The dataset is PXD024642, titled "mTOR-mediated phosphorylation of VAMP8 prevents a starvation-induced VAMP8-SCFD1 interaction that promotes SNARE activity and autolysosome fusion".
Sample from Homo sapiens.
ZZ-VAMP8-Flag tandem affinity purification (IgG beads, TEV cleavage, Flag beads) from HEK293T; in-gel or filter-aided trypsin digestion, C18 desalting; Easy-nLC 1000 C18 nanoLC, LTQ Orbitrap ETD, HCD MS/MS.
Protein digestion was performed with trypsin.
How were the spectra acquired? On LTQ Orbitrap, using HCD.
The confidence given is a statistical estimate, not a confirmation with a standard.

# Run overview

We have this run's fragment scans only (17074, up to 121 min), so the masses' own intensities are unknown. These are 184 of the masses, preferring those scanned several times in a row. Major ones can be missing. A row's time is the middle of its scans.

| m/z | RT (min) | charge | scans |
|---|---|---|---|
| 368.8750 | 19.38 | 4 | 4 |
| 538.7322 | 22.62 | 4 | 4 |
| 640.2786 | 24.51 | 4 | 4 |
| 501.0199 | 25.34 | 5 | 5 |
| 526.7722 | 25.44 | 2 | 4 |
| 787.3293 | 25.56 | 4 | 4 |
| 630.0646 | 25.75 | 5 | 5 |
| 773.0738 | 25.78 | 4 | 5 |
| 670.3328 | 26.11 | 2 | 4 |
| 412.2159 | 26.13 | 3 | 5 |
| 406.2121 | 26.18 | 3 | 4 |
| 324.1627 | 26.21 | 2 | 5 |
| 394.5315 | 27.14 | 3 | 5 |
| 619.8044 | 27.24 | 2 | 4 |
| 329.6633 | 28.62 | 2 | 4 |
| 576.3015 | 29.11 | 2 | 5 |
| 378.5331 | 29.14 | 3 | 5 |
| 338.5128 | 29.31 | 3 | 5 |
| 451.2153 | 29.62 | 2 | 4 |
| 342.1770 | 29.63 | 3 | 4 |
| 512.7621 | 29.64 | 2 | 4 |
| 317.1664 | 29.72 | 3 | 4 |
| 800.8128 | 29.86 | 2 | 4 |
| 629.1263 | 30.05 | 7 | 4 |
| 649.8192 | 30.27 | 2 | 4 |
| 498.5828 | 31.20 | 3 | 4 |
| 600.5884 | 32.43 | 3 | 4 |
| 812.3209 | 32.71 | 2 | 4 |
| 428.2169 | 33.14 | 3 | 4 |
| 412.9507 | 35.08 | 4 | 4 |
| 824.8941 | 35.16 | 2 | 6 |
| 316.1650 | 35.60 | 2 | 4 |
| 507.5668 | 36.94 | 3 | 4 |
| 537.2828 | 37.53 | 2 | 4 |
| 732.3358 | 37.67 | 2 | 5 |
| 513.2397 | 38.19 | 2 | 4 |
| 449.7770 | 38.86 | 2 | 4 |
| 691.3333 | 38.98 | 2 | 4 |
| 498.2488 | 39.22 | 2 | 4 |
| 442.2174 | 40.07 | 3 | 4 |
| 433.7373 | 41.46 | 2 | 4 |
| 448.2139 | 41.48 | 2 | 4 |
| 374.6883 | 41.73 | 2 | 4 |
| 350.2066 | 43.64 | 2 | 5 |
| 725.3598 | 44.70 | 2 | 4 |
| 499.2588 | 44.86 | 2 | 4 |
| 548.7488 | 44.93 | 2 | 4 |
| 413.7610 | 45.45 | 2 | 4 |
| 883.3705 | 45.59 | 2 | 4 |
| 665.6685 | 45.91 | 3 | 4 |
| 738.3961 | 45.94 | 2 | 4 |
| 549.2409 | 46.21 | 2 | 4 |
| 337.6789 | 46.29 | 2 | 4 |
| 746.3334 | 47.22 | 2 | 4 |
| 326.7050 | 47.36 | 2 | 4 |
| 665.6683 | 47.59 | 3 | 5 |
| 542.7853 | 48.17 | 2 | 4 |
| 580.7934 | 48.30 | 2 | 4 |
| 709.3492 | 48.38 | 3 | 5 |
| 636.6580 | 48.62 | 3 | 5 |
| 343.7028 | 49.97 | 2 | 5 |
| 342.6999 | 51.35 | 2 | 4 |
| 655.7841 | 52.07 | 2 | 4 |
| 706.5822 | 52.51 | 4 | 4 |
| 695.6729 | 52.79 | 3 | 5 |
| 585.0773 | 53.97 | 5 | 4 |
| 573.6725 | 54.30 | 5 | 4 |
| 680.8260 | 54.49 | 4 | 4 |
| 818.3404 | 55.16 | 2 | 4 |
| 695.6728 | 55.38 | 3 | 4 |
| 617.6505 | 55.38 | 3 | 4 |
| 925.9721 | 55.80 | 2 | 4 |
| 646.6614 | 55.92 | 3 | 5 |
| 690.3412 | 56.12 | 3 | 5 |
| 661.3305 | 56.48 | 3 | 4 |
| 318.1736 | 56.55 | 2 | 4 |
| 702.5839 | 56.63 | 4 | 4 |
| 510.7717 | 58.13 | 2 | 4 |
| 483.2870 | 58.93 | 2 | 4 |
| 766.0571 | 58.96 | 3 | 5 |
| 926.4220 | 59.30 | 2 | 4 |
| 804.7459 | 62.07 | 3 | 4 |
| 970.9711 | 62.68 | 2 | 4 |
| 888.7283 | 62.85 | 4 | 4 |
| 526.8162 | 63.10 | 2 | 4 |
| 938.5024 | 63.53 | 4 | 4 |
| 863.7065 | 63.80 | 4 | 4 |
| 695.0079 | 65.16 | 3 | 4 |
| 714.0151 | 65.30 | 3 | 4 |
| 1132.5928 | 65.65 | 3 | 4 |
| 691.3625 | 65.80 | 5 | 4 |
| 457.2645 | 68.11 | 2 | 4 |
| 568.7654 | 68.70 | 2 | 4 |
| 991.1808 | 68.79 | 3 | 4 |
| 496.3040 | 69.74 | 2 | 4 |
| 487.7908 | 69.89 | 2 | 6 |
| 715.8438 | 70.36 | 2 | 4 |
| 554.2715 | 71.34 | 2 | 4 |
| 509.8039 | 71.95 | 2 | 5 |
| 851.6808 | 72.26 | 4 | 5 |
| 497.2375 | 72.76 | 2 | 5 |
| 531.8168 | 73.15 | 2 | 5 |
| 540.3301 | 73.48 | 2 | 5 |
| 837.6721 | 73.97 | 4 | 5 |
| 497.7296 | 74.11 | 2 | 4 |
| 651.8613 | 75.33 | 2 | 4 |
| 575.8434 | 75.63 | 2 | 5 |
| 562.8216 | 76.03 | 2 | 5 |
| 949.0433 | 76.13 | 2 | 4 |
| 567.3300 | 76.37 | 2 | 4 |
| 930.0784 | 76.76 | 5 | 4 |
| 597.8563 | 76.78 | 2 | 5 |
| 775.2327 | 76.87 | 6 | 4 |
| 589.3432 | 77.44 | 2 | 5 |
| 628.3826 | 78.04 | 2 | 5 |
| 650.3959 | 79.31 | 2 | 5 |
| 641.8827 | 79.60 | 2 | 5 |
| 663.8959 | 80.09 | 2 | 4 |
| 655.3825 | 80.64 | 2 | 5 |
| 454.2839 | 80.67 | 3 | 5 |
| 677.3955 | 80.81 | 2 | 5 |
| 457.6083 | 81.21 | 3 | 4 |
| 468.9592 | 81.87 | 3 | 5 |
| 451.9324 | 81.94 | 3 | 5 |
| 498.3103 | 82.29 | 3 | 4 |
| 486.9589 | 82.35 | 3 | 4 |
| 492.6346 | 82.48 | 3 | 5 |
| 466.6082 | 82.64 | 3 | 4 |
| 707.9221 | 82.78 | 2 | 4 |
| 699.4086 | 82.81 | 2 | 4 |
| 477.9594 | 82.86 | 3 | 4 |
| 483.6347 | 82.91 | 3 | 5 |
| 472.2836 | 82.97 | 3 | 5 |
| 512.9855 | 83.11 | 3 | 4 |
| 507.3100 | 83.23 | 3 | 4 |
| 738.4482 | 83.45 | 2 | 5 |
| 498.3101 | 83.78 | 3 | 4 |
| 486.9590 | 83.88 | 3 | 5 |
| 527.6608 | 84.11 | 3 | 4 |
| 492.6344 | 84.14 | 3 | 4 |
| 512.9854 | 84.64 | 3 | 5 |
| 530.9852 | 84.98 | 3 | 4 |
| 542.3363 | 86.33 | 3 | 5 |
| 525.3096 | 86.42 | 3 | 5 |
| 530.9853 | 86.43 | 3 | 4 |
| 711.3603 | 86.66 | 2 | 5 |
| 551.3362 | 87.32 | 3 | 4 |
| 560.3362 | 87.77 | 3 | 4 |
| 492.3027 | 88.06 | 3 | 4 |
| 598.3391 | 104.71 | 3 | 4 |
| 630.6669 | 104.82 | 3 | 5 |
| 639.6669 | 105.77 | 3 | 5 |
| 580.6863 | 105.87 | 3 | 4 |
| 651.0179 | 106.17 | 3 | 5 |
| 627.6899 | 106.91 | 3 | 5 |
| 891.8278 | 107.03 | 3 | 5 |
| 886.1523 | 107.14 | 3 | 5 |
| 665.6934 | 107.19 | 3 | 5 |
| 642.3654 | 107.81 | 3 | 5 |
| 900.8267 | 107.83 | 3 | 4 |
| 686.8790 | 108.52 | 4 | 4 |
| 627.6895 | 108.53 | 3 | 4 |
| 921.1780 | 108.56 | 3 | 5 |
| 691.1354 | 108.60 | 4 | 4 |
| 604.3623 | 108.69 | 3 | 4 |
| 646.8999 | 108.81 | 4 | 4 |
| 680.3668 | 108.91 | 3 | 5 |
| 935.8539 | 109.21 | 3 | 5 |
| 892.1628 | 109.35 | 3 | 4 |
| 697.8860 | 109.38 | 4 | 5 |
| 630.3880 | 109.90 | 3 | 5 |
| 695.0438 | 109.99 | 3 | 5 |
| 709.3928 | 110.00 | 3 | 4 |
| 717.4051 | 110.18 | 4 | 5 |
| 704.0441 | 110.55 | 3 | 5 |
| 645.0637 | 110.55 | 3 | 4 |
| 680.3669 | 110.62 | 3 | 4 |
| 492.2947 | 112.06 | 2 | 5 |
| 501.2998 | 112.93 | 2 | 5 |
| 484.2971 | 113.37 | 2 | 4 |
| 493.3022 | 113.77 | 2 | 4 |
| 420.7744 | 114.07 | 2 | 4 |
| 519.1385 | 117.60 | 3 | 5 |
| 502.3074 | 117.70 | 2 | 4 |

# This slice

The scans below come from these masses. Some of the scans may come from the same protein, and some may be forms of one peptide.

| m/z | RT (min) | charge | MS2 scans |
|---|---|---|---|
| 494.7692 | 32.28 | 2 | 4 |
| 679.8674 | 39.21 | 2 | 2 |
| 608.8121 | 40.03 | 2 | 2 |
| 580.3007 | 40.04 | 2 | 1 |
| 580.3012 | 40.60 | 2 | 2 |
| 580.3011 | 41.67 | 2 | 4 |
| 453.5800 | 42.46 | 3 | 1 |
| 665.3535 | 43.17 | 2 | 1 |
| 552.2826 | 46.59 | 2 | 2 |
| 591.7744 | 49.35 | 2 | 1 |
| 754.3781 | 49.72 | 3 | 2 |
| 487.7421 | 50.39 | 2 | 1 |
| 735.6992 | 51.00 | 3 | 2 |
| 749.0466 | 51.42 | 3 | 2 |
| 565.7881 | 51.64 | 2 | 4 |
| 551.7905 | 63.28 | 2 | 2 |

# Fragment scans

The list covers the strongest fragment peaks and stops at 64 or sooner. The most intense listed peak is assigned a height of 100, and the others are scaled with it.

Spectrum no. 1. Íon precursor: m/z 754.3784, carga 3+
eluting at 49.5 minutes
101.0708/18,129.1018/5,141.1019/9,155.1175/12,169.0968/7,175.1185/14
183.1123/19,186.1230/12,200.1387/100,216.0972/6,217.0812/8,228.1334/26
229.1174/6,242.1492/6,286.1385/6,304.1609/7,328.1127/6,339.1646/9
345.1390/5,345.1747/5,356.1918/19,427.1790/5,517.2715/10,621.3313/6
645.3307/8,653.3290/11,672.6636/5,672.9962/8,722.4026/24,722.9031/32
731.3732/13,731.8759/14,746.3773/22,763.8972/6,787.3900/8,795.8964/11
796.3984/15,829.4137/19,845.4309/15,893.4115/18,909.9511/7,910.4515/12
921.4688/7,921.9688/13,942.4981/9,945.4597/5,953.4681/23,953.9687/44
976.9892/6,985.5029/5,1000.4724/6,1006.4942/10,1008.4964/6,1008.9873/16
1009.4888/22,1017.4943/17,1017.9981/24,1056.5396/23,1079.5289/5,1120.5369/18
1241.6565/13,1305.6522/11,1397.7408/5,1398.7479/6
Possible identities:
1) NLQSEVEGVK[Carbamidomethyl]NIM[Oxidation]TQNVER - probable, 90%
Ion assignments:
y1: 175.12
y2: 304.16
y4: 517.27
y5: 645.33
y6: 746.38
y7: 893.41
y8: 1006.49
y9: 1120.54
y10: 1305.65
y10++: 653.33
y12++: 731.37
y13++: 795.90
y14++: 845.43
y15++: 909.95
y16++: 953.47
y17++: 1017.49
b2: 228.13
b3: 356.19
y7-CH4SO: 829.41
y8-CH4SO: 942.50
y9-CH4SO: 1056.54
y10-CH4SO: 1241.66
y10-CH4SO++: 621.33
y12-CH4SO: 1397.74
y13-CH4SO++: 763.90
y13-NH3++: 787.39
y16-CH4SO++: 921.47
y17-CH4SO++: 985.50
y17-H2O++: 1008.50
y17-NH3++: 1008.99
b3-NH3: 339.16
a2: 200.14
QS internal: 216.10
SE internal: 217.08
EV internal: 229.12
LQ internal: 242.15
VEG internal: 286.14
QSE internal: 345.14
immonium Q: 101.07
y12++ iso1: 731.88
y13++ iso1: 796.40
y15++ iso1: 910.45
y16-CH4SO++ iso1: 921.97
y16++ iso1: 953.97
y17-NH3++ iso1: 1009.49
y17++ iso1: 1018.00
y12-CH4SO iso1: 1398.75

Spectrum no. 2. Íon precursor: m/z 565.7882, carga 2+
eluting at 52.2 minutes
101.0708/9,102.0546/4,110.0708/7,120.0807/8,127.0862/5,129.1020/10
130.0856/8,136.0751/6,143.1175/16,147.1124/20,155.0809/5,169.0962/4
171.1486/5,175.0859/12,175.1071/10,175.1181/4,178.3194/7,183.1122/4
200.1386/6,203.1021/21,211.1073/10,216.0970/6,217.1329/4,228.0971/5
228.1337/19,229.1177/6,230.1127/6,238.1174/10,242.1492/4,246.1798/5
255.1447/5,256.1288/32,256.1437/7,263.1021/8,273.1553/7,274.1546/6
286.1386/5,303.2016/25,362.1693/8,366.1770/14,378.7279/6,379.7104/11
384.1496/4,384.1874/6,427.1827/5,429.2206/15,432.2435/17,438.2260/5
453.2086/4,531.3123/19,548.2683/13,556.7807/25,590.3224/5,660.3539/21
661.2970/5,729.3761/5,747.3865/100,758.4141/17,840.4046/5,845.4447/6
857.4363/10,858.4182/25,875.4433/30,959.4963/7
Possible identities:
1) [Formyl]-NLQSEVEGVK - probable, 85%
Ion assignments:
y1: 147.11
y2: 246.18
y3: 303.20
y4: 432.24
y5: 531.31
y6: 660.35
y7: 747.39
y8: 875.44
y8++: 438.23
b2: 256.13
b3: 384.19
y1-H2O: 129.10
y1-NH3: 130.09
y7-H2O: 729.38
y8-H2O: 857.44
y8-NH3: 858.42
y8-H2O++: 429.22
b2-H2O: 238.12
b3-H2O: 366.18
b4-H2O: 453.21
a2: 228.13
parent-H2O++: 556.78
EV-H2O internal: 211.11
QS internal: 216.10
EV internal: 229.12
LQ internal: 242.15
VEG internal: 286.14
immonium Q: 101.07
immonium E: 102.05

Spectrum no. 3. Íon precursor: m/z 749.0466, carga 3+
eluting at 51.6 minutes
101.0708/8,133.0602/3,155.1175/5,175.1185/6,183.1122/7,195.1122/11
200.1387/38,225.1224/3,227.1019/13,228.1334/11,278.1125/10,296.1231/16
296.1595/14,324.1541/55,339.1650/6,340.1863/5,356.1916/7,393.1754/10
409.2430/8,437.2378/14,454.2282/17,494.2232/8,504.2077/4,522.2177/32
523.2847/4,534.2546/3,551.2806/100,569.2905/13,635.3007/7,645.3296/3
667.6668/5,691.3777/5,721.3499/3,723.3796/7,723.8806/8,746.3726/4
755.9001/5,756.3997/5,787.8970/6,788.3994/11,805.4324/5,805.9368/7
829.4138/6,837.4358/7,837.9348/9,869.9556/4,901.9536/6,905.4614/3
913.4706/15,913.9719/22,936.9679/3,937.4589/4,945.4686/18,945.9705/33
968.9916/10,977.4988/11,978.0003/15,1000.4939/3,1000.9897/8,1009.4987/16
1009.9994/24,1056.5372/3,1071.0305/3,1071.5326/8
Against scan 1, this peptide measures about 16.00 Da lighter. The peaks in common include that scan's b2, b3, y1, y5 and y6. Shifted by that mass, divided by the ion's charge: that scan's y12++ to 723.38, y13++ to 787.90, y14++ to 837.44, y15++ to 901.95, y16++ to 945.47.
Possible identities:
1) NLQSEVEGVKNIM[Carbamidomethyl]TQNVER - likely, 70%
Ion assignments:
y1: 175.12
y5: 645.33
y6: 746.37
y12++: 723.38
y13++: 787.90
y14++: 837.44
y15++: 901.95
y16++: 945.47
y17++: 1009.50
b2: 228.13
b3: 356.19
y17-H2O++: 1000.49
y17-NH3++: 1000.99
b3-NH3: 339.17
a2: 200.14
immonium Q: 101.07
y12++ iso1: 723.88
y13++ iso1: 788.40
y14++ iso1: 837.93
y16++ iso1: 945.97
y17++ iso1: 1010.00

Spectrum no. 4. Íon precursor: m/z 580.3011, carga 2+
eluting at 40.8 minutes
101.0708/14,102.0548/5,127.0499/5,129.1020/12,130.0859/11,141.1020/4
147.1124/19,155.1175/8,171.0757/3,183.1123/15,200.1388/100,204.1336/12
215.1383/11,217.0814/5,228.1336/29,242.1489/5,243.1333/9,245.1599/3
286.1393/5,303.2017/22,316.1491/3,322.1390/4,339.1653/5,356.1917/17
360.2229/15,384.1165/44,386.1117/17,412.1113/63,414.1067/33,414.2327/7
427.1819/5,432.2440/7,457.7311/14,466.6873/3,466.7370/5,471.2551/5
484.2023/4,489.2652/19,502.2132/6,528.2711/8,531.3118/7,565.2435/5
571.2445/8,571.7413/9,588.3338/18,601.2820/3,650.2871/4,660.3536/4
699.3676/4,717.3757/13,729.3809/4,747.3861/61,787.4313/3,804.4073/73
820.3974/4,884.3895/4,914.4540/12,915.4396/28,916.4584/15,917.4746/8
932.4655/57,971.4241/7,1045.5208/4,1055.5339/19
Possible identities:
1) NLQSEVE[Carbamidomethyl]GVK - possible, 45%
2) NLQSE[Carbamidomethyl]VEGVK - unlikely, 15%
Positional isomers that this scan does not fully resolve.
Ion assignments under the best match:
y1: 147.11
y3: 303.20
y4: 489.27
y5: 588.33
y6: 717.38
y7: 804.41
y8: 932.47
y8++: 466.74
b2: 228.13
b3: 356.19
y1-H2O: 129.10
y1-NH3: 130.09
y4-H2O: 471.26
y6-H2O: 699.37
y8-H2O: 914.45
y8-NH3: 915.44
y8-H2O++: 457.73
b3-NH3: 339.17
a2: 200.14
SE internal: 217.08
LQ internal: 242.15
VE[Carbamidomethyl] internal: 286.14
SEV internal: 316.15
SEVE[Carbamidomethyl] internal: 502.21
immonium Q: 101.07
immonium E: 102.05

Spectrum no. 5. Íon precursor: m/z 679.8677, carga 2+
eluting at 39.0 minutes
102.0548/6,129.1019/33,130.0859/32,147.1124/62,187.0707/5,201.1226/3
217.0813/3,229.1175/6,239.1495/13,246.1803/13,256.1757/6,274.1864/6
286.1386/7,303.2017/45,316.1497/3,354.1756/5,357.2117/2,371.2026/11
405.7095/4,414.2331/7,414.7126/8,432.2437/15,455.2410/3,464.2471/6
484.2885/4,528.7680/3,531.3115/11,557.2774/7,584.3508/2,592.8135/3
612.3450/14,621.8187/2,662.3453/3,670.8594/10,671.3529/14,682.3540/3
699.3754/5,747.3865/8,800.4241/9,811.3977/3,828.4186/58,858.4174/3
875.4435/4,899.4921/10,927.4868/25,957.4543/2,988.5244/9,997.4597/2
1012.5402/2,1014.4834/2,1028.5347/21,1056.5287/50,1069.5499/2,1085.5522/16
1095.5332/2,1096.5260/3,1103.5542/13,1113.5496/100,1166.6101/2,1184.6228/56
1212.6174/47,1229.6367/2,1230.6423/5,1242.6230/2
Compared with scan 2, this peptide measures about 228.16 Da heavier. Shared peaks include that scan's y1, y2, y3, y4, y5, y7 and y8. Moved by the same mass: that scan's b2 to 484.29 (b4 here), b3 to 612.35 (b5 here).
Possible identities:
1) VRN[Deamidated]LQSEVEGVK - confident, 99%
Ion assignments:
y1: 147.11
y2: 246.18
y3: 303.20
y4: 432.24
y5: 531.31
y7: 747.39
y8: 875.44
y9: 988.52
y10: 1103.55
b2: 256.18
b3: 371.20
b4: 484.29
b5: 612.35
b6: 699.38
b7: 828.42
b7++: 414.71
b8: 927.49
b8++: 464.25
b9: 1056.53
b9++: 528.77
b10: 1113.55
b10++: 557.28
b11: 1212.62
y1-H2O: 129.10
y1-NH3: 130.09
y4-H2O: 414.23
y8-NH3: 858.42
y10-H2O: 1085.55
y11-NH3: 1242.62
y11-NH3++: 621.82
b2-NH3: 239.15
b3-NH3: 354.18
b6-NH3: 682.35
b7-NH3: 811.40
b7-H2O++: 405.71
b8-H2O++: 455.24
b10-H2O: 1095.53
b10-NH3: 1096.53
a5: 584.35
a7: 800.42
a8: 899.49
a9: 1028.53
a11: 1184.62
parent-H2O++: 670.86
parent-NH3++: 671.35
EG internal: 187.07
N[Deamidated]L-CO internal: 201.12
SE internal: 217.08
N[Deamidated]L internal: 229.12
VEG internal: 286.14
SEV internal: 316.15
immonium E: 102.05

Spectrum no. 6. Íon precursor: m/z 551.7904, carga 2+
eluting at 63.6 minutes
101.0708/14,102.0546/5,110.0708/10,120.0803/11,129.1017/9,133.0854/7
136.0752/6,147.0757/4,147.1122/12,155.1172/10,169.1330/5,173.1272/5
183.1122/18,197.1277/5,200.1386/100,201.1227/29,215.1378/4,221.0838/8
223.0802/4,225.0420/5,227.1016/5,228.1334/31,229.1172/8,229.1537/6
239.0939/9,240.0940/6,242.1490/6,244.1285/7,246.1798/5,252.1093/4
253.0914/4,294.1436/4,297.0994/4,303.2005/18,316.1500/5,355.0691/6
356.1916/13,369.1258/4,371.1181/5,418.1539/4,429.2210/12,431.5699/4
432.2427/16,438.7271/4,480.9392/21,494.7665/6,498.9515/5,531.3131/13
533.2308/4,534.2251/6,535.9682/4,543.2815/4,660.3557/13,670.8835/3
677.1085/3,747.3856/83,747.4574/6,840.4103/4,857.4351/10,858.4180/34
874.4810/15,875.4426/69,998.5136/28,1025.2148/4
Relative to scan 2, the neutral mass is about 28.00 Da lighter. The peaks in common include scan 2's y1, y2, y3, y4, y5, y6, y7 and y8. Shifted by that mass: that scan's b2 to 228.13, b3 to 356.19.
Possible identities:
1) NLQSEVEGVK - confident, 99%
Ion assignments:
y1: 147.11
y2: 246.18
y3: 303.20
y4: 432.24
y5: 531.31
y6: 660.36
y7: 747.39
y8: 875.44
y9++: 494.77
b2: 228.13
b3: 356.19
y1-H2O: 129.10
y2-NH3: 229.15
y8-H2O: 857.44
y8-NH3: 858.42
y8-H2O++: 429.22
a2: 200.14
EV-CO internal: 201.12
EV internal: 229.12
LQ internal: 242.15
SEV internal: 316.15
immonium Q: 101.07
immonium E: 102.05

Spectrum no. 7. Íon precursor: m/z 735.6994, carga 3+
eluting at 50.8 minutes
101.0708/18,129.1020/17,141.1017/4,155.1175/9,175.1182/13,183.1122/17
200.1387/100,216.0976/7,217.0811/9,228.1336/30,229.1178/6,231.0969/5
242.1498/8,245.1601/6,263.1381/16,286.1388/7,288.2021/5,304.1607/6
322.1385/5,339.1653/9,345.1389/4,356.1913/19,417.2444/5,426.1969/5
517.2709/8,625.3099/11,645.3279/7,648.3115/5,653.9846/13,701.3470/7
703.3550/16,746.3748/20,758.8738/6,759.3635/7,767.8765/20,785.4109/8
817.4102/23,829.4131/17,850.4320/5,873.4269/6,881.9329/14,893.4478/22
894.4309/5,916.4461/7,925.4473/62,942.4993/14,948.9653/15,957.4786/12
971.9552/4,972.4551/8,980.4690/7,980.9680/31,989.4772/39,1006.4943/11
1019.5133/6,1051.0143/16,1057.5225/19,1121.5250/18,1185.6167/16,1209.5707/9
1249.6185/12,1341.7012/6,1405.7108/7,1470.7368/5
Against scan 1, this peptide measures about 56.04 Da lighter. The peaks in common include that scan's b2, b3, y1, y2, y4, y5, y6 and y8. Moved by the same mass, divided by the ion's charge: that scan's y10 to 1249.62, y10++ to 625.31, y12++ to 703.36, y13++ to 767.88, y14++ to 817.41.
Possible identities:
1) NLQSEVEGVKN[Deamidated]IM[Oxidation]TQNVER - confident, 99%
Ion assignments:
y1: 175.12
y2: 304.16
y4: 517.27
y5: 645.33
y6: 746.37
y8: 1006.49
y9: 1121.53
y10: 1249.62
y10++: 625.31
y12: 1405.71
y12++: 703.36
y13++: 767.88
y14++: 817.41
y15++: 881.93
y16++: 925.45
y17++: 989.48
b2: 228.13
b3: 356.19
y7-CH4SO: 829.41
y8-CH4SO: 942.50
y9-CH4SO: 1057.52
y10-CH4SO: 1185.62
y12-CH4SO: 1341.70
y13-H2O++: 758.87
y13-NH3++: 759.36
y14-CH4SO++: 785.41
y15-NH3++: 873.43
y16-CH4SO++: 893.45
y16-H2O++: 916.45
y17-CH4SO++: 957.48
y17-H2O++: 980.47
y17-NH3++: 980.97
b3-NH3: 339.17
b4-NH3: 426.20
a2: 200.14
QS internal: 216.10
SE internal: 217.08
EV internal: 229.12
LQ internal: 242.15
VEG internal: 286.14
QSE internal: 345.14
immonium Q: 101.07

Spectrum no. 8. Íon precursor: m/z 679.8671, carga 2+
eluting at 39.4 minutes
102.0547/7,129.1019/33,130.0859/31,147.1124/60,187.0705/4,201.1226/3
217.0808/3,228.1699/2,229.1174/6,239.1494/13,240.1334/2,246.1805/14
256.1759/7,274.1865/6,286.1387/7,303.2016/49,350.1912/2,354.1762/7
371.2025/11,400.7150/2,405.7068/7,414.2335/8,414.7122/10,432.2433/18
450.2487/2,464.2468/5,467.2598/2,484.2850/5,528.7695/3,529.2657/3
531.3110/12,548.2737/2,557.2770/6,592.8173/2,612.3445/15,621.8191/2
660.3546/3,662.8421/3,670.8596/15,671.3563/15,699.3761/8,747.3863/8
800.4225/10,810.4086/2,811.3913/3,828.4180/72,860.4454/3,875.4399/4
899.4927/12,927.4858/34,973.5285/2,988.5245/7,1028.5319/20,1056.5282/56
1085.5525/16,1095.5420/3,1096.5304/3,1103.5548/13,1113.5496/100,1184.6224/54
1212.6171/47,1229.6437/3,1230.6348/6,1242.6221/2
The same precursor as scan 5 and at about the same time. The peaks in common include scan 5's y2, y3, y4, y5, y7, y8, y9 and y10.
Possible identities:
1) VRN[Deamidated]LQSEVEGVK - confident, 99%
Ion assignments:
y1: 147.11
y2: 246.18
y3: 303.20
y4: 432.24
y5: 531.31
y6: 660.35
y7: 747.39
y8: 875.44
y9: 988.52
y10: 1103.55
b2: 256.18
b3: 371.20
b4: 484.29
b5: 612.34
b6: 699.38
b6++: 350.19
b7: 828.42
b7++: 414.71
b8: 927.49
b8++: 464.25
b9: 1056.53
b9++: 528.77
b10: 1113.55
b10++: 557.28
b11: 1212.62
y1-H2O: 129.10
y1-NH3: 130.09
y2-H2O: 228.17
y4-H2O: 414.23
y10-H2O: 1085.55
y11-NH3: 1242.62
y11-NH3++: 621.82
b2-NH3: 239.15
b3-NH3: 354.18
b4-NH3: 467.26
b7-H2O: 810.41
b7-NH3: 811.39
b7-H2O++: 405.71
b10-H2O: 1095.54
b10-NH3: 1096.53
b10-H2O++: 548.27
a7: 800.42
a8: 899.49
a9: 1028.53
a11: 1184.62
parent-H2O++: 670.86
parent-NH3++: 671.36
EG internal: 187.07
N[Deamidated]L-CO internal: 201.12
SE internal: 217.08
N[Deamidated]L internal: 229.12
VEG internal: 286.14
immonium E: 102.05

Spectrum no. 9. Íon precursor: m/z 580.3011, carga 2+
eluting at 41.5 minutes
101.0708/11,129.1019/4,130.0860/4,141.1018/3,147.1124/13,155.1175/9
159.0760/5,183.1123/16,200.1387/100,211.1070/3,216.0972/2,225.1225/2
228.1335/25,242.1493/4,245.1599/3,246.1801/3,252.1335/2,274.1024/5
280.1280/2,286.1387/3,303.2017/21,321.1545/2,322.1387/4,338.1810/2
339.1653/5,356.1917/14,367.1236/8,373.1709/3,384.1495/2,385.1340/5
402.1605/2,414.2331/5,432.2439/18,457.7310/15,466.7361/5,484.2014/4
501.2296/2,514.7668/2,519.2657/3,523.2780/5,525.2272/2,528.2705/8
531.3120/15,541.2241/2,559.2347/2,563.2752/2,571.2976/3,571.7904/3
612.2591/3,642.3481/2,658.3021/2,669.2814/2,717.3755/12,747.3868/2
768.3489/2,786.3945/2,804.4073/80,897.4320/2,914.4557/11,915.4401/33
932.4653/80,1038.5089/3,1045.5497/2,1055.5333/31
Compared with scan 6, the neutral mass is about 57.02 Da heavier. Shared peaks include scan 6's b2, b3, y1, y2, y3, y4 and y5. Shifted by that mass, divided by the ion's charge: that scan's y6 to 717.38, y7 to 804.41, y8 to 932.47, y9++ to 523.28.
Possible identities:
1) NLQSE[Carbamidomethyl]VEGVK - probable, 90%
Ion assignments:
y1: 147.11
y2: 246.18
y3: 303.20
y4: 432.24
y5: 531.31
y6: 717.38
y7: 804.41
y8: 932.47
y8++: 466.74
y9: 1045.55
y9++: 523.28
b2: 228.13
b3: 356.19
y1-H2O: 129.10
y1-NH3: 130.09
y4-H2O: 414.23
y7-H2O: 786.39
y8-H2O: 914.46
y8-NH3: 915.44
y8-H2O++: 457.73
y9-NH3++: 514.77
b2-NH3: 211.11
b3-H2O: 338.18
b3-NH3: 339.17
b5-NH3: 612.26
a2: 200.14
parent-H2O++: 571.30
parent-NH3++: 571.79
QS internal: 216.10
LQ internal: 242.15
SE[Carbamidomethyl] internal: 274.10
E[Carbamidomethyl]V internal: 286.14
SE[Carbamidomethyl]V internal: 373.17
QSE[Carbamidomethyl]-H2O internal: 384.15
QSE[Carbamidomethyl] internal: 402.16
QSE[Carbamidomethyl]V internal: 501.23
immonium Q: 101.07

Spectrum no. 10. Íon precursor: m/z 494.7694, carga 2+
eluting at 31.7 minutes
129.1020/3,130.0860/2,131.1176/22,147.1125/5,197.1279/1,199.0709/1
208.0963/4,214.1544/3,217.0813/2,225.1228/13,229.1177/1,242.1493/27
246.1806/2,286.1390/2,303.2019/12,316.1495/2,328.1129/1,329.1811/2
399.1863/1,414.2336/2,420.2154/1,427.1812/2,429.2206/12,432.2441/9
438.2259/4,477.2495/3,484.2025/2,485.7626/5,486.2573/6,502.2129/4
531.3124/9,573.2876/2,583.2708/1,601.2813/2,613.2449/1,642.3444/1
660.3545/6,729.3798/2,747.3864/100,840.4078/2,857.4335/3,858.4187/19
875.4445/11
Relative to scan 6, the neutral mass is about 114.04 Da lighter. Shared peaks include that scan's y1, y2, y3, y4, y5, y6, y7 and y8. Moved by the same mass: scan 6's b3 to 242.15 (b2 here).
Possible identities:
1) LQSEVEGVK - confident, 99%
Ion assignments:
y1: 147.11
y2: 246.18
y3: 303.20
y4: 432.24
y5: 531.31
y6: 660.35
y7: 747.39
y8: 875.44
y8++: 438.23
b2: 242.15
b3: 329.18
y1-H2O: 129.10
y1-NH3: 130.09
y4-H2O: 414.23
y6-H2O: 642.34
y7-H2O: 729.38
y8-H2O: 857.43
y8-NH3: 858.42
y8-H2O++: 429.22
b2-NH3: 225.12
a2: 214.15
parent-H2O++: 485.76
parent-NH3++: 486.26
SE-H2O internal: 199.07
SE internal: 217.08
EV internal: 229.12
VEG internal: 286.14
SEV internal: 316.15

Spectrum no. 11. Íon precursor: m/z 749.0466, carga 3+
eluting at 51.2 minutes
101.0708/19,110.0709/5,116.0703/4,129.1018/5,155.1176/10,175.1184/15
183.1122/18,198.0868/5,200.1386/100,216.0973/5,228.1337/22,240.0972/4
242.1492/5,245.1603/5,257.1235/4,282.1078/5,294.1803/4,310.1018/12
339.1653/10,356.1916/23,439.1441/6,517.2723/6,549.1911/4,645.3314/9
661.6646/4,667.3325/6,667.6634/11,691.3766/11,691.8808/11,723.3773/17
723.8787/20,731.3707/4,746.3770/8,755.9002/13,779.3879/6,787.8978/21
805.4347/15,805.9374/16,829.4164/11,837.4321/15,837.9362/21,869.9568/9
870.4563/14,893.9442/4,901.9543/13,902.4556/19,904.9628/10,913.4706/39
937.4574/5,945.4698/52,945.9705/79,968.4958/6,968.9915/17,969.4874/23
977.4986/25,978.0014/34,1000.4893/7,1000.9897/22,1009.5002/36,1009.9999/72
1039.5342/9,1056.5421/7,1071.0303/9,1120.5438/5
Relative to scan 1, this peptide measures about 16.00 Da lighter. Recurring here: that scan's b2, b3, y1, y4, y5 and y6. Shifted by that mass, divided by the ion's charge: scan 1's y12++ to 723.38, y13++ to 787.90, y14++ to 837.43, y15++ to 901.95, y16++ to 945.47.
Possible identities:
1) NLQSEVEGVKNIM[Carbamidomethyl]TQNVER - likely, 65%
2) NLQSEVEGVK[Carbamidomethyl]NIMTQNVER - unlikely, 5%
Positional isomers that this scan does not fully resolve.
Ion assignments under the best match:
y1: 175.12
y4: 517.27
y5: 645.33
y6: 746.38
y12++: 723.38
y13++: 787.90
y14++: 837.43
y15++: 901.95
y16++: 945.47
y17++: 1009.50
b2: 228.13
b3: 356.19
y13-NH3++: 779.39
y17-H2O++: 1000.49
y17-NH3++: 1000.99
b3-NH3: 339.17
a2: 200.14
immonium Q: 101.07
y12++ iso1: 723.88
y14++ iso1: 837.94
y15++ iso1: 902.46
y16++ iso1: 945.97
y17++ iso1: 1010.00

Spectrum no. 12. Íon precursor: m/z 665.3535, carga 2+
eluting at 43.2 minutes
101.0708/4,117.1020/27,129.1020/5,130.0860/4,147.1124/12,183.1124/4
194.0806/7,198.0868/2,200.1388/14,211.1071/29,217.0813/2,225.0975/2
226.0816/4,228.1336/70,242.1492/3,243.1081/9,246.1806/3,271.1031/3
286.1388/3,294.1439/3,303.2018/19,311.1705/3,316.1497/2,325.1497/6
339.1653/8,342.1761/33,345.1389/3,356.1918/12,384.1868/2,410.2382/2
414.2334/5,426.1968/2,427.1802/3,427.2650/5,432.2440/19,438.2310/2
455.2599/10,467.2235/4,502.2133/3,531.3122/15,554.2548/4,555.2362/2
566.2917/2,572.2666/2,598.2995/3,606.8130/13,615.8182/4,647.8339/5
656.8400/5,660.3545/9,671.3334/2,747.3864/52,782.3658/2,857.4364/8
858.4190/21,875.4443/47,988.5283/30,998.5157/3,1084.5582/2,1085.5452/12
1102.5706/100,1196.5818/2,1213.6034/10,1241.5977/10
Relative to scan 9, the neutral mass is about 170.10 Da heavier. Recurring here: scan 9's b2 and b3. Shifted by that mass: scan 9's y8 to 1102.57 (y10 here).
Possible identities:
1) NLQSEVEGVKNI - likely, 75%
Ion assignments:
y10: 1102.57
b2: 228.13
b3: 356.19
b5: 572.27
b6: 671.33
b10: 1084.56
y10-NH3: 1085.55
b2-NH3: 211.11
b3-NH3: 339.17
b4-NH3: 426.20
b5-H2O: 554.25
b5-NH3: 555.24
b7-H2O: 782.37
a2: 200.14
parent-NH3++: 656.84
VEG internal: 286.14
SEV internal: 316.15
QSE internal: 345.14
EGVK internal: 414.23
immonium Q: 101.07

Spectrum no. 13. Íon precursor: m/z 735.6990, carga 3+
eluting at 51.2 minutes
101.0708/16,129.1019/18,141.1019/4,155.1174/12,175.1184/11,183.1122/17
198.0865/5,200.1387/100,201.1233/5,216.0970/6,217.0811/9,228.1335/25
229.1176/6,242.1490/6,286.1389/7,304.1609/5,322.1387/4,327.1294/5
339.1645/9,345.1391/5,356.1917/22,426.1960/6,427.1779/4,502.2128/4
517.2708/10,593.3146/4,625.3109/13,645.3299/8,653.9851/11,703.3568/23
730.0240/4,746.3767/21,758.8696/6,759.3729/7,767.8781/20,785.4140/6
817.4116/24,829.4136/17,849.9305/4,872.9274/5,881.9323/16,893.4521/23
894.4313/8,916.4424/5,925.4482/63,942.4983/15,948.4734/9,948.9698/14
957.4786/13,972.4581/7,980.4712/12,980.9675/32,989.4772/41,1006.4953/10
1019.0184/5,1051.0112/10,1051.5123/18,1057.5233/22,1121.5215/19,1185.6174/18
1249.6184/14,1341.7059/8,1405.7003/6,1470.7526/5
Same precursor as scan 7 and at about the same time. The peaks in common include that scan's y10++, y12, y12++, y13++, y14++, y15++, y16++ and y17++.
Possible identities:
1) NLQSEVEGVKN[Deamidated]IM[Oxidation]TQNVER - confident, 99%
Ion assignments:
y1: 175.12
y2: 304.16
y4: 517.27
y5: 645.33
y6: 746.38
y8: 1006.50
y9: 1121.52
y10: 1249.62
y10++: 625.31
y12: 1405.70
y12++: 703.36
y13++: 767.88
y14++: 817.41
y15++: 881.93
y16++: 925.45
y17++: 989.48
b2: 228.13
b3: 356.19
y7-CH4SO: 829.41
y8-CH4SO: 942.50
y9-CH4SO: 1057.52
y10-CH4SO: 1185.62
y10-CH4SO++: 593.31
y12-CH4SO: 1341.71
y13-CH4SO: 1470.75
y13-H2O++: 758.87
y14-CH4SO++: 785.41
y15-CH4SO++: 849.93
y15-H2O++: 872.93
y16-CH4SO++: 893.45
y16-H2O++: 916.44
y17-CH4SO++: 957.48
y17-H2O++: 980.47
y17-NH3++: 980.97
b3-NH3: 339.16
b4-NH3: 426.20
a2: 200.14
parent-NH3+++: 730.02
QS-H2O internal: 198.09
EV-CO internal: 201.12
QS internal: 216.10
SE internal: 217.08
EV internal: 229.12
LQ internal: 242.15
VEG internal: 286.14
QSE-H2O internal: 327.13
QSE internal: 345.14
immonium Q: 101.07
y13-H2O++ iso1: 759.37

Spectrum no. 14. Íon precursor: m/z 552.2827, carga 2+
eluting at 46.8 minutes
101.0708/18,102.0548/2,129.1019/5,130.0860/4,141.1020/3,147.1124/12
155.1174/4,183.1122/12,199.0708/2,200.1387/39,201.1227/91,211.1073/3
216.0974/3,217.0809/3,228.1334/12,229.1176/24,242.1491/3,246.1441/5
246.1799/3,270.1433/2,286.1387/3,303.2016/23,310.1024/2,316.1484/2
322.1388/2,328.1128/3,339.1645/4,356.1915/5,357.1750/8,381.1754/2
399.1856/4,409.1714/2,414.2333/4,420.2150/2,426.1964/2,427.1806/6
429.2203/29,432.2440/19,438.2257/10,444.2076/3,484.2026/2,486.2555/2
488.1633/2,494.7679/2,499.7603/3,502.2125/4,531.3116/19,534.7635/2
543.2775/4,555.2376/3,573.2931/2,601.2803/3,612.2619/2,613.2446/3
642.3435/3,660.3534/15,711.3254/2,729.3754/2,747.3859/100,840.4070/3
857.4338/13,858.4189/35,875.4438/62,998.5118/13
Compared with scan 6, this peptide measures about 0.98 Da heavier. The peaks in common include that scan's y2, y3, y4, y5, y6, y7, y8 and y9++. Shifted by that mass: that scan's b2 to 229.12, b3 to 357.18.
Possible identities:
1) N[Deamidated]LQSEVEGVK - confident, 99%
Ion assignments:
y1: 147.11
y2: 246.18
y3: 303.20
y4: 432.24
y5: 531.31
y6: 660.35
y7: 747.39
y8: 875.44
y8++: 438.23
y9++: 494.77
b2: 229.12
b3: 357.18
b4: 444.21
y1-H2O: 129.10
y1-NH3: 130.09
y4-H2O: 414.23
y6-H2O: 642.34
y7-H2O: 729.38
y8-H2O: 857.43
y8-NH3: 858.42
y8-H2O++: 429.22
y9-NH3++: 486.26
b2-H2O: 211.11
b3-H2O: 339.16
b4-H2O: 426.20
b4-NH3: 427.18
b5-H2O: 555.24
a2: 201.12
parent-H2O++: 543.28
SE-H2O internal: 199.07
QS internal: 216.10
SE internal: 217.08
LQ internal: 242.15
VEG internal: 286.14
SEV internal: 316.15
immonium Q: 101.07
immonium E: 102.05

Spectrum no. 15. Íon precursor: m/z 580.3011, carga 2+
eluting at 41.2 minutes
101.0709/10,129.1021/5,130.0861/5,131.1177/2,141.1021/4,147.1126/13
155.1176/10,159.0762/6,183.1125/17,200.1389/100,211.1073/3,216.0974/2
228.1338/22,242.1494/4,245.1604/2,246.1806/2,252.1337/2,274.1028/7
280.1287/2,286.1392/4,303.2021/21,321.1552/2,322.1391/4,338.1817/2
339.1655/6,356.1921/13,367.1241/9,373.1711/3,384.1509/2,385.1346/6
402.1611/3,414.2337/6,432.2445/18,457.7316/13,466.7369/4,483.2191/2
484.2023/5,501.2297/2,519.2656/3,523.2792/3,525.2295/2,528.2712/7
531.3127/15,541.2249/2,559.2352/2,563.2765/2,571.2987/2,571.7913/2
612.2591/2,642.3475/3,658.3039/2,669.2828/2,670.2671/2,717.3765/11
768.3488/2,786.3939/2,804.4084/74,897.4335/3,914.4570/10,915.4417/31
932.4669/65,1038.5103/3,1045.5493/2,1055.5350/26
Same precursor as scan 9 and at about the same time. The peaks in common include scan 9's y4, y5, y6, y7, y8, y8++, y9 and y9++.
Possible identities:
1) NLQSE[Carbamidomethyl]VEGVK - likely, 75%
Ion assignments:
y1: 147.11
y2: 246.18
y3: 303.20
y4: 432.24
y5: 531.31
y6: 717.38
y7: 804.41
y8: 932.47
y8++: 466.74
y9: 1045.55
y9++: 523.28
b2: 228.13
b3: 356.19
y1-H2O: 129.10
y1-NH3: 130.09
y4-H2O: 414.23
y7-H2O: 786.39
y8-H2O: 914.46
y8-NH3: 915.44
y8-H2O++: 457.73
b2-NH3: 211.11
b3-H2O: 338.18
b3-NH3: 339.17
b5-NH3: 612.26
a2: 200.14
parent-H2O++: 571.30
parent-NH3++: 571.79
QS internal: 216.10
LQ internal: 242.15
SE[Carbamidomethyl] internal: 274.10
E[Carbamidomethyl]V internal: 286.14
SE[Carbamidomethyl]V internal: 373.17
QSE[Carbamidomethyl]-H2O internal: 384.15
QSE[Carbamidomethyl] internal: 402.16
QSE[Carbamidomethyl]V internal: 501.23
immonium Q: 101.07

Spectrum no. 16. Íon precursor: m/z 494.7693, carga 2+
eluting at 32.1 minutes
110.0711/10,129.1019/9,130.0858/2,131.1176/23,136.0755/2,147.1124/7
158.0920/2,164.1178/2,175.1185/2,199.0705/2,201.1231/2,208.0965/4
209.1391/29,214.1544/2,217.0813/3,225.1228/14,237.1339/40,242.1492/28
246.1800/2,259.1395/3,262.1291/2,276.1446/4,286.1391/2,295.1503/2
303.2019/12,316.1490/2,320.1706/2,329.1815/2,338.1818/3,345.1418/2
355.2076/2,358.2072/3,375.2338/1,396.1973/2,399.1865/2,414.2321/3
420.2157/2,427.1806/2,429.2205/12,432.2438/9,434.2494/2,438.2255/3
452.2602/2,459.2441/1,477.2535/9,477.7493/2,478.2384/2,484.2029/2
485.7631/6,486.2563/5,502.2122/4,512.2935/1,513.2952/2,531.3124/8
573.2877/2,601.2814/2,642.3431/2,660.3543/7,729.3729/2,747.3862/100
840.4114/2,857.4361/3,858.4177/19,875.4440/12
The same precursor as scan 10 and at about the same time. Shared peaks include scan 10's y2, y3, y4, y5, y6, y7, y8 and y8++.
Possible identities:
1) LQSEVEGVK - confident, 99%
Ion assignments:
y1: 147.11
y2: 246.18
y3: 303.20
y4: 432.24
y5: 531.31
y6: 660.35
y7: 747.39
y8: 875.44
y8++: 438.23
b2: 242.15
b3: 329.18
y1-H2O: 129.10
y1-NH3: 130.09
y4-H2O: 414.23
y6-H2O: 642.34
y7-H2O: 729.37
y8-H2O: 857.44
y8-NH3: 858.42
y8-H2O++: 429.22
b2-NH3: 225.12
a2: 214.15
parent-H2O++: 485.76
parent-NH3++: 486.26
SE-H2O internal: 199.07
SE internal: 217.08
VEG internal: 286.14
SEV internal: 316.15
QSE internal: 345.14

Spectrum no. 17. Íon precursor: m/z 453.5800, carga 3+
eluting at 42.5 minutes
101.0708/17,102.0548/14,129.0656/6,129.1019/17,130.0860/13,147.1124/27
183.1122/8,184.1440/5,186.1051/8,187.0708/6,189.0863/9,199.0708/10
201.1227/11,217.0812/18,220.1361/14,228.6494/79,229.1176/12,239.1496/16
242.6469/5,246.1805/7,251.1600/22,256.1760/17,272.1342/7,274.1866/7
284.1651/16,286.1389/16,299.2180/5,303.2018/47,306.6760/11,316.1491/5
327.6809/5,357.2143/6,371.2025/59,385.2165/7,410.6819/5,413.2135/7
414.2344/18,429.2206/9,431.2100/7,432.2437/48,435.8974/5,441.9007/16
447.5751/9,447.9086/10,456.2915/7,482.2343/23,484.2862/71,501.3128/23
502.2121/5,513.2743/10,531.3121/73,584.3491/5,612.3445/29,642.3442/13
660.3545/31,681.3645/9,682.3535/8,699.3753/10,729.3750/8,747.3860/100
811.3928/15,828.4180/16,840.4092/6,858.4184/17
The same neutral mass as scan 8, in a different charge state, but 3 min later. Shared peaks include scan 8's b7, y1, y2, y3, y4, y5, y6 and y7.
Possible identities:
1) VRN[Deamidated]LQSEVEGVK - confident, 99%
Ion assignments:
y1: 147.11
y2: 246.18
y3: 303.20
y4: 432.24
y5: 531.31
y6: 660.35
y7: 747.39
b2: 256.18
b3: 371.20
b3++: 186.11
b4: 484.29
b4++: 242.65
b5: 612.34
b5++: 306.68
b6: 699.38
b7: 828.42
y1-H2O: 129.10
y1-NH3: 130.09
y4-H2O: 414.23
y6-H2O: 642.34
y7-H2O: 729.38
y8-NH3: 858.42
y8-H2O++: 429.22
b2-NH3: 239.15
b6-H2O: 681.36
b6-NH3: 682.35
b7-NH3: 811.39
a4: 456.29
a5: 584.35
parent-H2O+++: 447.58
parent-NH3+++: 447.91
EG internal: 187.07
SE-CO internal: 189.09
SE-H2O internal: 199.07
N[Deamidated]L-CO internal: 201.12
SE internal: 217.08
N[Deamidated]L internal: 229.12
RN[Deamidated] internal: 272.13
VEG internal: 286.14
SEV internal: 316.15
RN[Deamidated]L internal: 385.22
RN[Deamidated]LQ internal: 513.27
immonium Q: 101.07
immonium E: 102.05

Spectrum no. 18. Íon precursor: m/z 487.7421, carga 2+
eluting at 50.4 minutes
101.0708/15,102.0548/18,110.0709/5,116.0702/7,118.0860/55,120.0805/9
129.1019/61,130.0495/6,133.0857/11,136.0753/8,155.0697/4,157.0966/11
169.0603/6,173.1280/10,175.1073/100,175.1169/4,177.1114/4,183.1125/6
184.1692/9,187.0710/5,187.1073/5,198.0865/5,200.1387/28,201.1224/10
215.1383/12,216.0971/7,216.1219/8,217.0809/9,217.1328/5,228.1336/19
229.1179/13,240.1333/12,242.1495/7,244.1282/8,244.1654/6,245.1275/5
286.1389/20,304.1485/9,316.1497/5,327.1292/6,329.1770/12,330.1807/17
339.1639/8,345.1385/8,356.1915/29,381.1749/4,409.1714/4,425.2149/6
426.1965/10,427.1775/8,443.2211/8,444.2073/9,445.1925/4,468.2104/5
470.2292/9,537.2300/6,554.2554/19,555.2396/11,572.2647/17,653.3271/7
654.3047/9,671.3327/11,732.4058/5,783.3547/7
Compared with scan 6, the neutral mass is about 128.10 Da lighter. The peaks in common include that scan's b2 and b3. Shifted by that mass: that scan's y2 to 118.09 (y1 here), y3 to 175.11 (y2 here), y4 to 304.15 (y3 here).
Possible identities:
1) NLQSEVEGV - confident, 99%
Ion assignments:
y1: 118.09
y2: 175.11
y3: 304.15
b2: 228.13
b3: 356.19
b4: 443.22
b5: 572.26
b6: 671.33
y2-H2O: 157.10
y3-H2O: 286.14
b3-NH3: 339.16
b4-H2O: 425.21
b4-NH3: 426.20
b5-H2O: 554.26
b5-NH3: 555.24
b6-H2O: 653.33
b6-NH3: 654.30
b7-NH3: 783.35
a2: 200.14
EG-H2O internal: 169.06
EG internal: 187.07
QS-H2O internal: 198.09
EV-CO internal: 201.12
QS internal: 216.10
SE internal: 217.08
EV internal: 229.12
LQ internal: 242.15
SEV internal: 316.15
QSE-H2O internal: 327.13
QSE internal: 345.14
QSEV internal: 444.21
SEVE internal: 445.19
immonium Q: 101.07
immonium E: 102.05

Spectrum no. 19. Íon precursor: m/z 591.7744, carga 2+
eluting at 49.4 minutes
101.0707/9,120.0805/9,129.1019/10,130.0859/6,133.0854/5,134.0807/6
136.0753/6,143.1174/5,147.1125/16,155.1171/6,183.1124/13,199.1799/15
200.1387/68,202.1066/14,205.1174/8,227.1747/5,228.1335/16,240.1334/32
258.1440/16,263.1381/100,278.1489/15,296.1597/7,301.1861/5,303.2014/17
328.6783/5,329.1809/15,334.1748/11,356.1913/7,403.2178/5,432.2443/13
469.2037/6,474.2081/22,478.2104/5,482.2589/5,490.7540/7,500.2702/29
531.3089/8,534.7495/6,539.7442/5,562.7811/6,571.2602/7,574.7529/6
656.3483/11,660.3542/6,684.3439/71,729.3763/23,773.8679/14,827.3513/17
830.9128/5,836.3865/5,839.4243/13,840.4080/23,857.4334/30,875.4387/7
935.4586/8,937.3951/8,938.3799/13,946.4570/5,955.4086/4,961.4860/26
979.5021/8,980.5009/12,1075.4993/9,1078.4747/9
Relative to scan 9, the neutral mass is about 22.95 Da heavier. Recurring here: that scan's b2, b3, y1, y3, y4 and y5. Shifted by that mass, divided by the ion's charge: scan 9's y7 to 827.35, y8 to 955.41, y8++ to 478.21, y9++ to 534.75.
Possible identities:
1) NLQS[Phospho]EVEGVK - confident, 99%
Ion assignments:
y1: 147.11
y3: 303.20
y4: 432.24
y5: 531.31
y6: 660.35
y7: 827.35
y8: 955.41
y8++: 478.21
y9++: 534.75
b2: 228.13
b3: 356.19
y1-H2O: 129.10
y1-NH3: 130.09
y7-H3PO4: 729.38
y8-H3PO4: 857.43
y8-H2O: 937.40
y8-NH3: 938.38
y8-H2O++: 469.20
a2: 200.14
immonium Q: 101.07

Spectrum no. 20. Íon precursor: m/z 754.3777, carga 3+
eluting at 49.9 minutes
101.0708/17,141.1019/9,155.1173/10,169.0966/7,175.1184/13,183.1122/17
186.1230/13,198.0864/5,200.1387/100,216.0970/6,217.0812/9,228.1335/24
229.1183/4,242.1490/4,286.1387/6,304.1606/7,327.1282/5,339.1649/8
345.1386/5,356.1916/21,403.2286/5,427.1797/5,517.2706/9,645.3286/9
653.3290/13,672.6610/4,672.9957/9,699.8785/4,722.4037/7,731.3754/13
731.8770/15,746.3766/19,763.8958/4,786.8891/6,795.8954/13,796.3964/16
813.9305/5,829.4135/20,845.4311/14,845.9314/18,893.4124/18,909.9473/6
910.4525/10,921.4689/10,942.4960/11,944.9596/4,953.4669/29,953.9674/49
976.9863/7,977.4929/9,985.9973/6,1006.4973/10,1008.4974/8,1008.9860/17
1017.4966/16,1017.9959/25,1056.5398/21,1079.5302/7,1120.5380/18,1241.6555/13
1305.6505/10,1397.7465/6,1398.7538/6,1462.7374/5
The same precursor as scan 1 and at about the same time. Recurring here: scan 1's y10, y10++, y12++, y13++, y14++, y15++, y16++ and y17++.
Possible identities:
1) NLQSEVEGVK[Carbamidomethyl]NIM[Oxidation]TQNVER - probable, 90%
Ion assignments:
y1: 175.12
y2: 304.16
y3: 403.23
y4: 517.27
y5: 645.33
y6: 746.38
y7: 893.41
y8: 1006.50
y9: 1120.54
y10: 1305.65
y10++: 653.33
y12++: 731.38
y13++: 795.90
y14++: 845.43
y15++: 909.95
y16++: 953.47
y17++: 1017.50
b2: 228.13
b3: 356.19
y7-CH4SO: 829.41
y8-CH4SO: 942.50
y9-CH4SO: 1056.54
y10-CH4SO: 1241.66
y12-CH4SO: 1397.75
y13-CH4SO++: 763.90
y13-H2O++: 786.89
y16-CH4SO++: 921.47
y16-NH3++: 944.96
y17-H2O++: 1008.50
y17-NH3++: 1008.99
b3-NH3: 339.16
a2: 200.14
QS-H2O internal: 198.09
QS internal: 216.10
SE internal: 217.08
EV internal: 229.12
LQ internal: 242.15
VEG internal: 286.14
QSE-H2O internal: 327.13
QSE internal: 345.14
immonium Q: 101.07
y12++ iso1: 731.88
y13++ iso1: 796.40
y14++ iso1: 845.93
y15++ iso1: 910.45
y16++ iso1: 953.97
y17++ iso1: 1018.00
y12-CH4SO iso1: 1398.75

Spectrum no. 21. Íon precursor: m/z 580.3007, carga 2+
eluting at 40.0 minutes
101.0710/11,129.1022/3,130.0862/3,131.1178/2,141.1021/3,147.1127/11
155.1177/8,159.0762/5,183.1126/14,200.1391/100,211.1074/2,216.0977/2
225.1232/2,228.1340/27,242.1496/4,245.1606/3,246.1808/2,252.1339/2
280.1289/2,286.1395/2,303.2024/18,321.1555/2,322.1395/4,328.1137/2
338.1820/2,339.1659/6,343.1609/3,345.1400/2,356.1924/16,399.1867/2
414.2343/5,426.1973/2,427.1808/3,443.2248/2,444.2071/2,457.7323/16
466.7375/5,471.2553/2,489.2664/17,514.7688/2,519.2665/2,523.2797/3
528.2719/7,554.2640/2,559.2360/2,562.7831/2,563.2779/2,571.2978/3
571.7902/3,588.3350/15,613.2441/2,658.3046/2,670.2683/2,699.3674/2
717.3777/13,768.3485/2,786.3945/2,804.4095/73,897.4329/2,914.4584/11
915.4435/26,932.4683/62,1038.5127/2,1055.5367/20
Same precursor as scan 9. A modification may sit on another residue here, which would move the fragments between the two sites. Shared peaks include that scan's y1, y2, y3, y6, y7, y8, y8++ and y9++.
Possible identities:
1) NLQSEVE[Carbamidomethyl]GVK - probable, 90%
Ion assignments:
y1: 147.11
y2: 246.18
y3: 303.20
y4: 489.27
y5: 588.34
y6: 717.38
y7: 804.41
y8: 932.47
y8++: 466.74
y9++: 523.28
b2: 228.13
b3: 356.19
b4: 443.22
y1-H2O: 129.10
y1-NH3: 130.09
y4-H2O: 471.26
y6-H2O: 699.37
y7-H2O: 786.39
y8-H2O: 914.46
y8-NH3: 915.44
y8-H2O++: 457.73
y9-NH3++: 514.77
b2-NH3: 211.11
b3-H2O: 338.18
b3-NH3: 339.17
b4-NH3: 426.20
a2: 200.14
parent-H2O++: 571.30
parent-NH3++: 571.79
QS internal: 216.10
LQ internal: 242.15
VE[Carbamidomethyl] internal: 286.14
VE[Carbamidomethyl]G internal: 343.16
QSE internal: 345.14
QSEV internal: 444.21
immonium Q: 101.07

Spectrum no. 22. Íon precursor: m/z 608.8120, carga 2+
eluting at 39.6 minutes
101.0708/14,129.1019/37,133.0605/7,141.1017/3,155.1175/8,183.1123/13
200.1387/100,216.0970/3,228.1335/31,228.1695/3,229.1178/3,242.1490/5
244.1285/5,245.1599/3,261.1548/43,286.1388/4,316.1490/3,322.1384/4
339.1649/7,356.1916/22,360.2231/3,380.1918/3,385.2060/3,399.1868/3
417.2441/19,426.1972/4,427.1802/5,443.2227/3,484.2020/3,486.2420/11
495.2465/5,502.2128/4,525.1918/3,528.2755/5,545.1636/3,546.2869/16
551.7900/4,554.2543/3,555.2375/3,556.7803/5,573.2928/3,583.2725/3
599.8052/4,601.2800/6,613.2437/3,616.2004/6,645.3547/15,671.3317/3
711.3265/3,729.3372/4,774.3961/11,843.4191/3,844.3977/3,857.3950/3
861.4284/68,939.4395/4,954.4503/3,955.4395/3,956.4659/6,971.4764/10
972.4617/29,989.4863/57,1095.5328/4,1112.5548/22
Compared with scan 9, this peptide measures about 57.02 Da heavier. Recurring here: that scan's b2 and b3. Moved by the same mass, divided by the ion's charge: scan 9's y3 to 360.22, y6 to 774.40 (y7 here), y7 to 861.43 (y8 here), y8 to 989.49 (y9 here), y8++ to 495.25 (y9++ here).
Possible identities:
1) NLQSEVEGVKN - confident, 99%
Ion assignments:
y1: 133.06
y2: 261.15
y3: 360.22
y4: 417.24
y5: 546.29
y6: 645.35
y7: 774.40
y8: 861.43
y9: 989.49
y9++: 495.25
y10++: 551.79
b2: 228.13
b3: 356.19
b4: 443.22
b6: 671.33
b8: 857.40
b9: 956.47
y2-NH3: 244.13
y5-H2O: 528.28
y8-H2O: 843.42
y8-NH3: 844.40
y9-H2O: 971.48
y9-NH3: 972.46
y9-H2O++: 486.24
b3-NH3: 339.16
b4-NH3: 426.20
b5-H2O: 554.25
b5-NH3: 555.24
b9-NH3: 939.44
a2: 200.14
parent-H2O++: 599.81
QS internal: 216.10
VK internal: 228.17
EV internal: 229.12
LQ internal: 242.15
VEG internal: 286.14
SEV internal: 316.15
VEGV internal: 385.21
immonium Q: 101.07

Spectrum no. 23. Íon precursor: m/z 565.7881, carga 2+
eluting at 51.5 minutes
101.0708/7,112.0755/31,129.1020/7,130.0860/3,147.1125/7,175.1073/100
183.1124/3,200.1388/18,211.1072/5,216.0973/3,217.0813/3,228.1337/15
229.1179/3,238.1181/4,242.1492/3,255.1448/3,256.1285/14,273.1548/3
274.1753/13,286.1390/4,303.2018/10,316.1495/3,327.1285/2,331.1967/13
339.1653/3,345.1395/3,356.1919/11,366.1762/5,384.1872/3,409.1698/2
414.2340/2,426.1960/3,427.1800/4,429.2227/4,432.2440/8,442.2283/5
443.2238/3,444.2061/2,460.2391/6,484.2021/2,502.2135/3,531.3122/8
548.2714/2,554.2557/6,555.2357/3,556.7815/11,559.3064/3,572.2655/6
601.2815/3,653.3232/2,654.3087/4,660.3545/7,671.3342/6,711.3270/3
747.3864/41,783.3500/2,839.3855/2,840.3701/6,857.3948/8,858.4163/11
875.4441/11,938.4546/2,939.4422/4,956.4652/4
Against scan 6, the neutral mass is about 28.00 Da heavier. Recurring here: that scan's b2 and b3. Shifted by that mass: scan 6's y1 to 175.11, y2 to 274.18, y3 to 331.20, y4 to 460.24, y5 to 559.31.
Possible identities:
1) NLQSEVEGVK[Formyl] - probable, 85%
Ion assignments:
y1: 175.11
y2: 274.18
y3: 331.20
y4: 460.24
y5: 559.31
b2: 228.13
b3: 356.19
b4: 443.22
b5: 572.27
b6: 671.33
b8: 857.39
b9: 956.47
y4-H2O: 442.23
b2-NH3: 211.11
b3-NH3: 339.17
b4-NH3: 426.20
b5-H2O: 554.26
b5-NH3: 555.24
b6-H2O: 653.32
b6-NH3: 654.31
b7-NH3: 783.35
b8-H2O: 839.39
b8-NH3: 840.37
b9-H2O: 938.45
b9-NH3: 939.44
a2: 200.14
parent-H2O++: 556.78
QS internal: 216.10
SE internal: 217.08
EV internal: 229.12
LQ internal: 242.15
VEG internal: 286.14
SEV internal: 316.15
QSE-H2O internal: 327.13
QSE internal: 345.14
QSEV internal: 444.21
immonium Q: 101.07

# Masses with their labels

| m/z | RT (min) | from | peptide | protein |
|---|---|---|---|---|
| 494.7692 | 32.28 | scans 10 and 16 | LQSEVEGVK | VAMP8 |
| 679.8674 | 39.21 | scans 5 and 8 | VRN[Deamidated]LQSEVEGVK | VAMP8 |
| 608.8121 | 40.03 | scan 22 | NLQSEVEGVKN | VAMP8 |
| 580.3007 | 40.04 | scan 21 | NLQSEVE[Carbamidomethyl]GVK | VAMP8 |
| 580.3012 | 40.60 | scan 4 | NLQSEVE[Carbamidomethyl]GVK (only a guess) | VAMP8, if the peptide is right |
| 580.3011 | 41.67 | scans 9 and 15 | NLQSE[Carbamidomethyl]VEGVK | VAMP8 |
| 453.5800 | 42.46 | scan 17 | VRN[Deamidated]LQSEVEGVK | VAMP8 |
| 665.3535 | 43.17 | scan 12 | NLQSEVEGVKNI (uncertain) | VAMP8, if the peptide is right |
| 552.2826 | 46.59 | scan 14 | N[Deamidated]LQSEVEGVK | VAMP8 |
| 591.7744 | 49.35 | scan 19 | NLQS[Phospho]EVEGVK | VAMP8 |
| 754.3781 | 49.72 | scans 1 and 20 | NLQSEVEGVK[Carbamidomethyl]NIM[Oxidation]TQNVER | VAMP8 |
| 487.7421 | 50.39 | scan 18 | NLQSEVEGV | VAMP8 |
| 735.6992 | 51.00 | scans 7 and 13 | NLQSEVEGVKN[Deamidated]IM[Oxidation]TQNVER | VAMP8 |
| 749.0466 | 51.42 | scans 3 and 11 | NLQSEVEGVKNIM[Carbamidomethyl]TQNVER (uncertain) | VAMP8, if the peptide is right |
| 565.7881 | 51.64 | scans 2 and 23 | NLQSEVEGVK[Formyl] | VAMP8 |
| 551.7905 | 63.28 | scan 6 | NLQSEVEGVK | VAMP8 |

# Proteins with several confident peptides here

- Scans 1, 2, 5, 6, 7, 8, 9, 10, 13, 14, 16, 17, 18, 19, 20, 21, 22 and 23: 6 peptides of Vesicle-associated membrane protein 8 (VAMP8, Q9BV40). These scans cover residues 13-33 of its 100 residues. Scans 3, 4, 11, 12 and 15 may belong here too.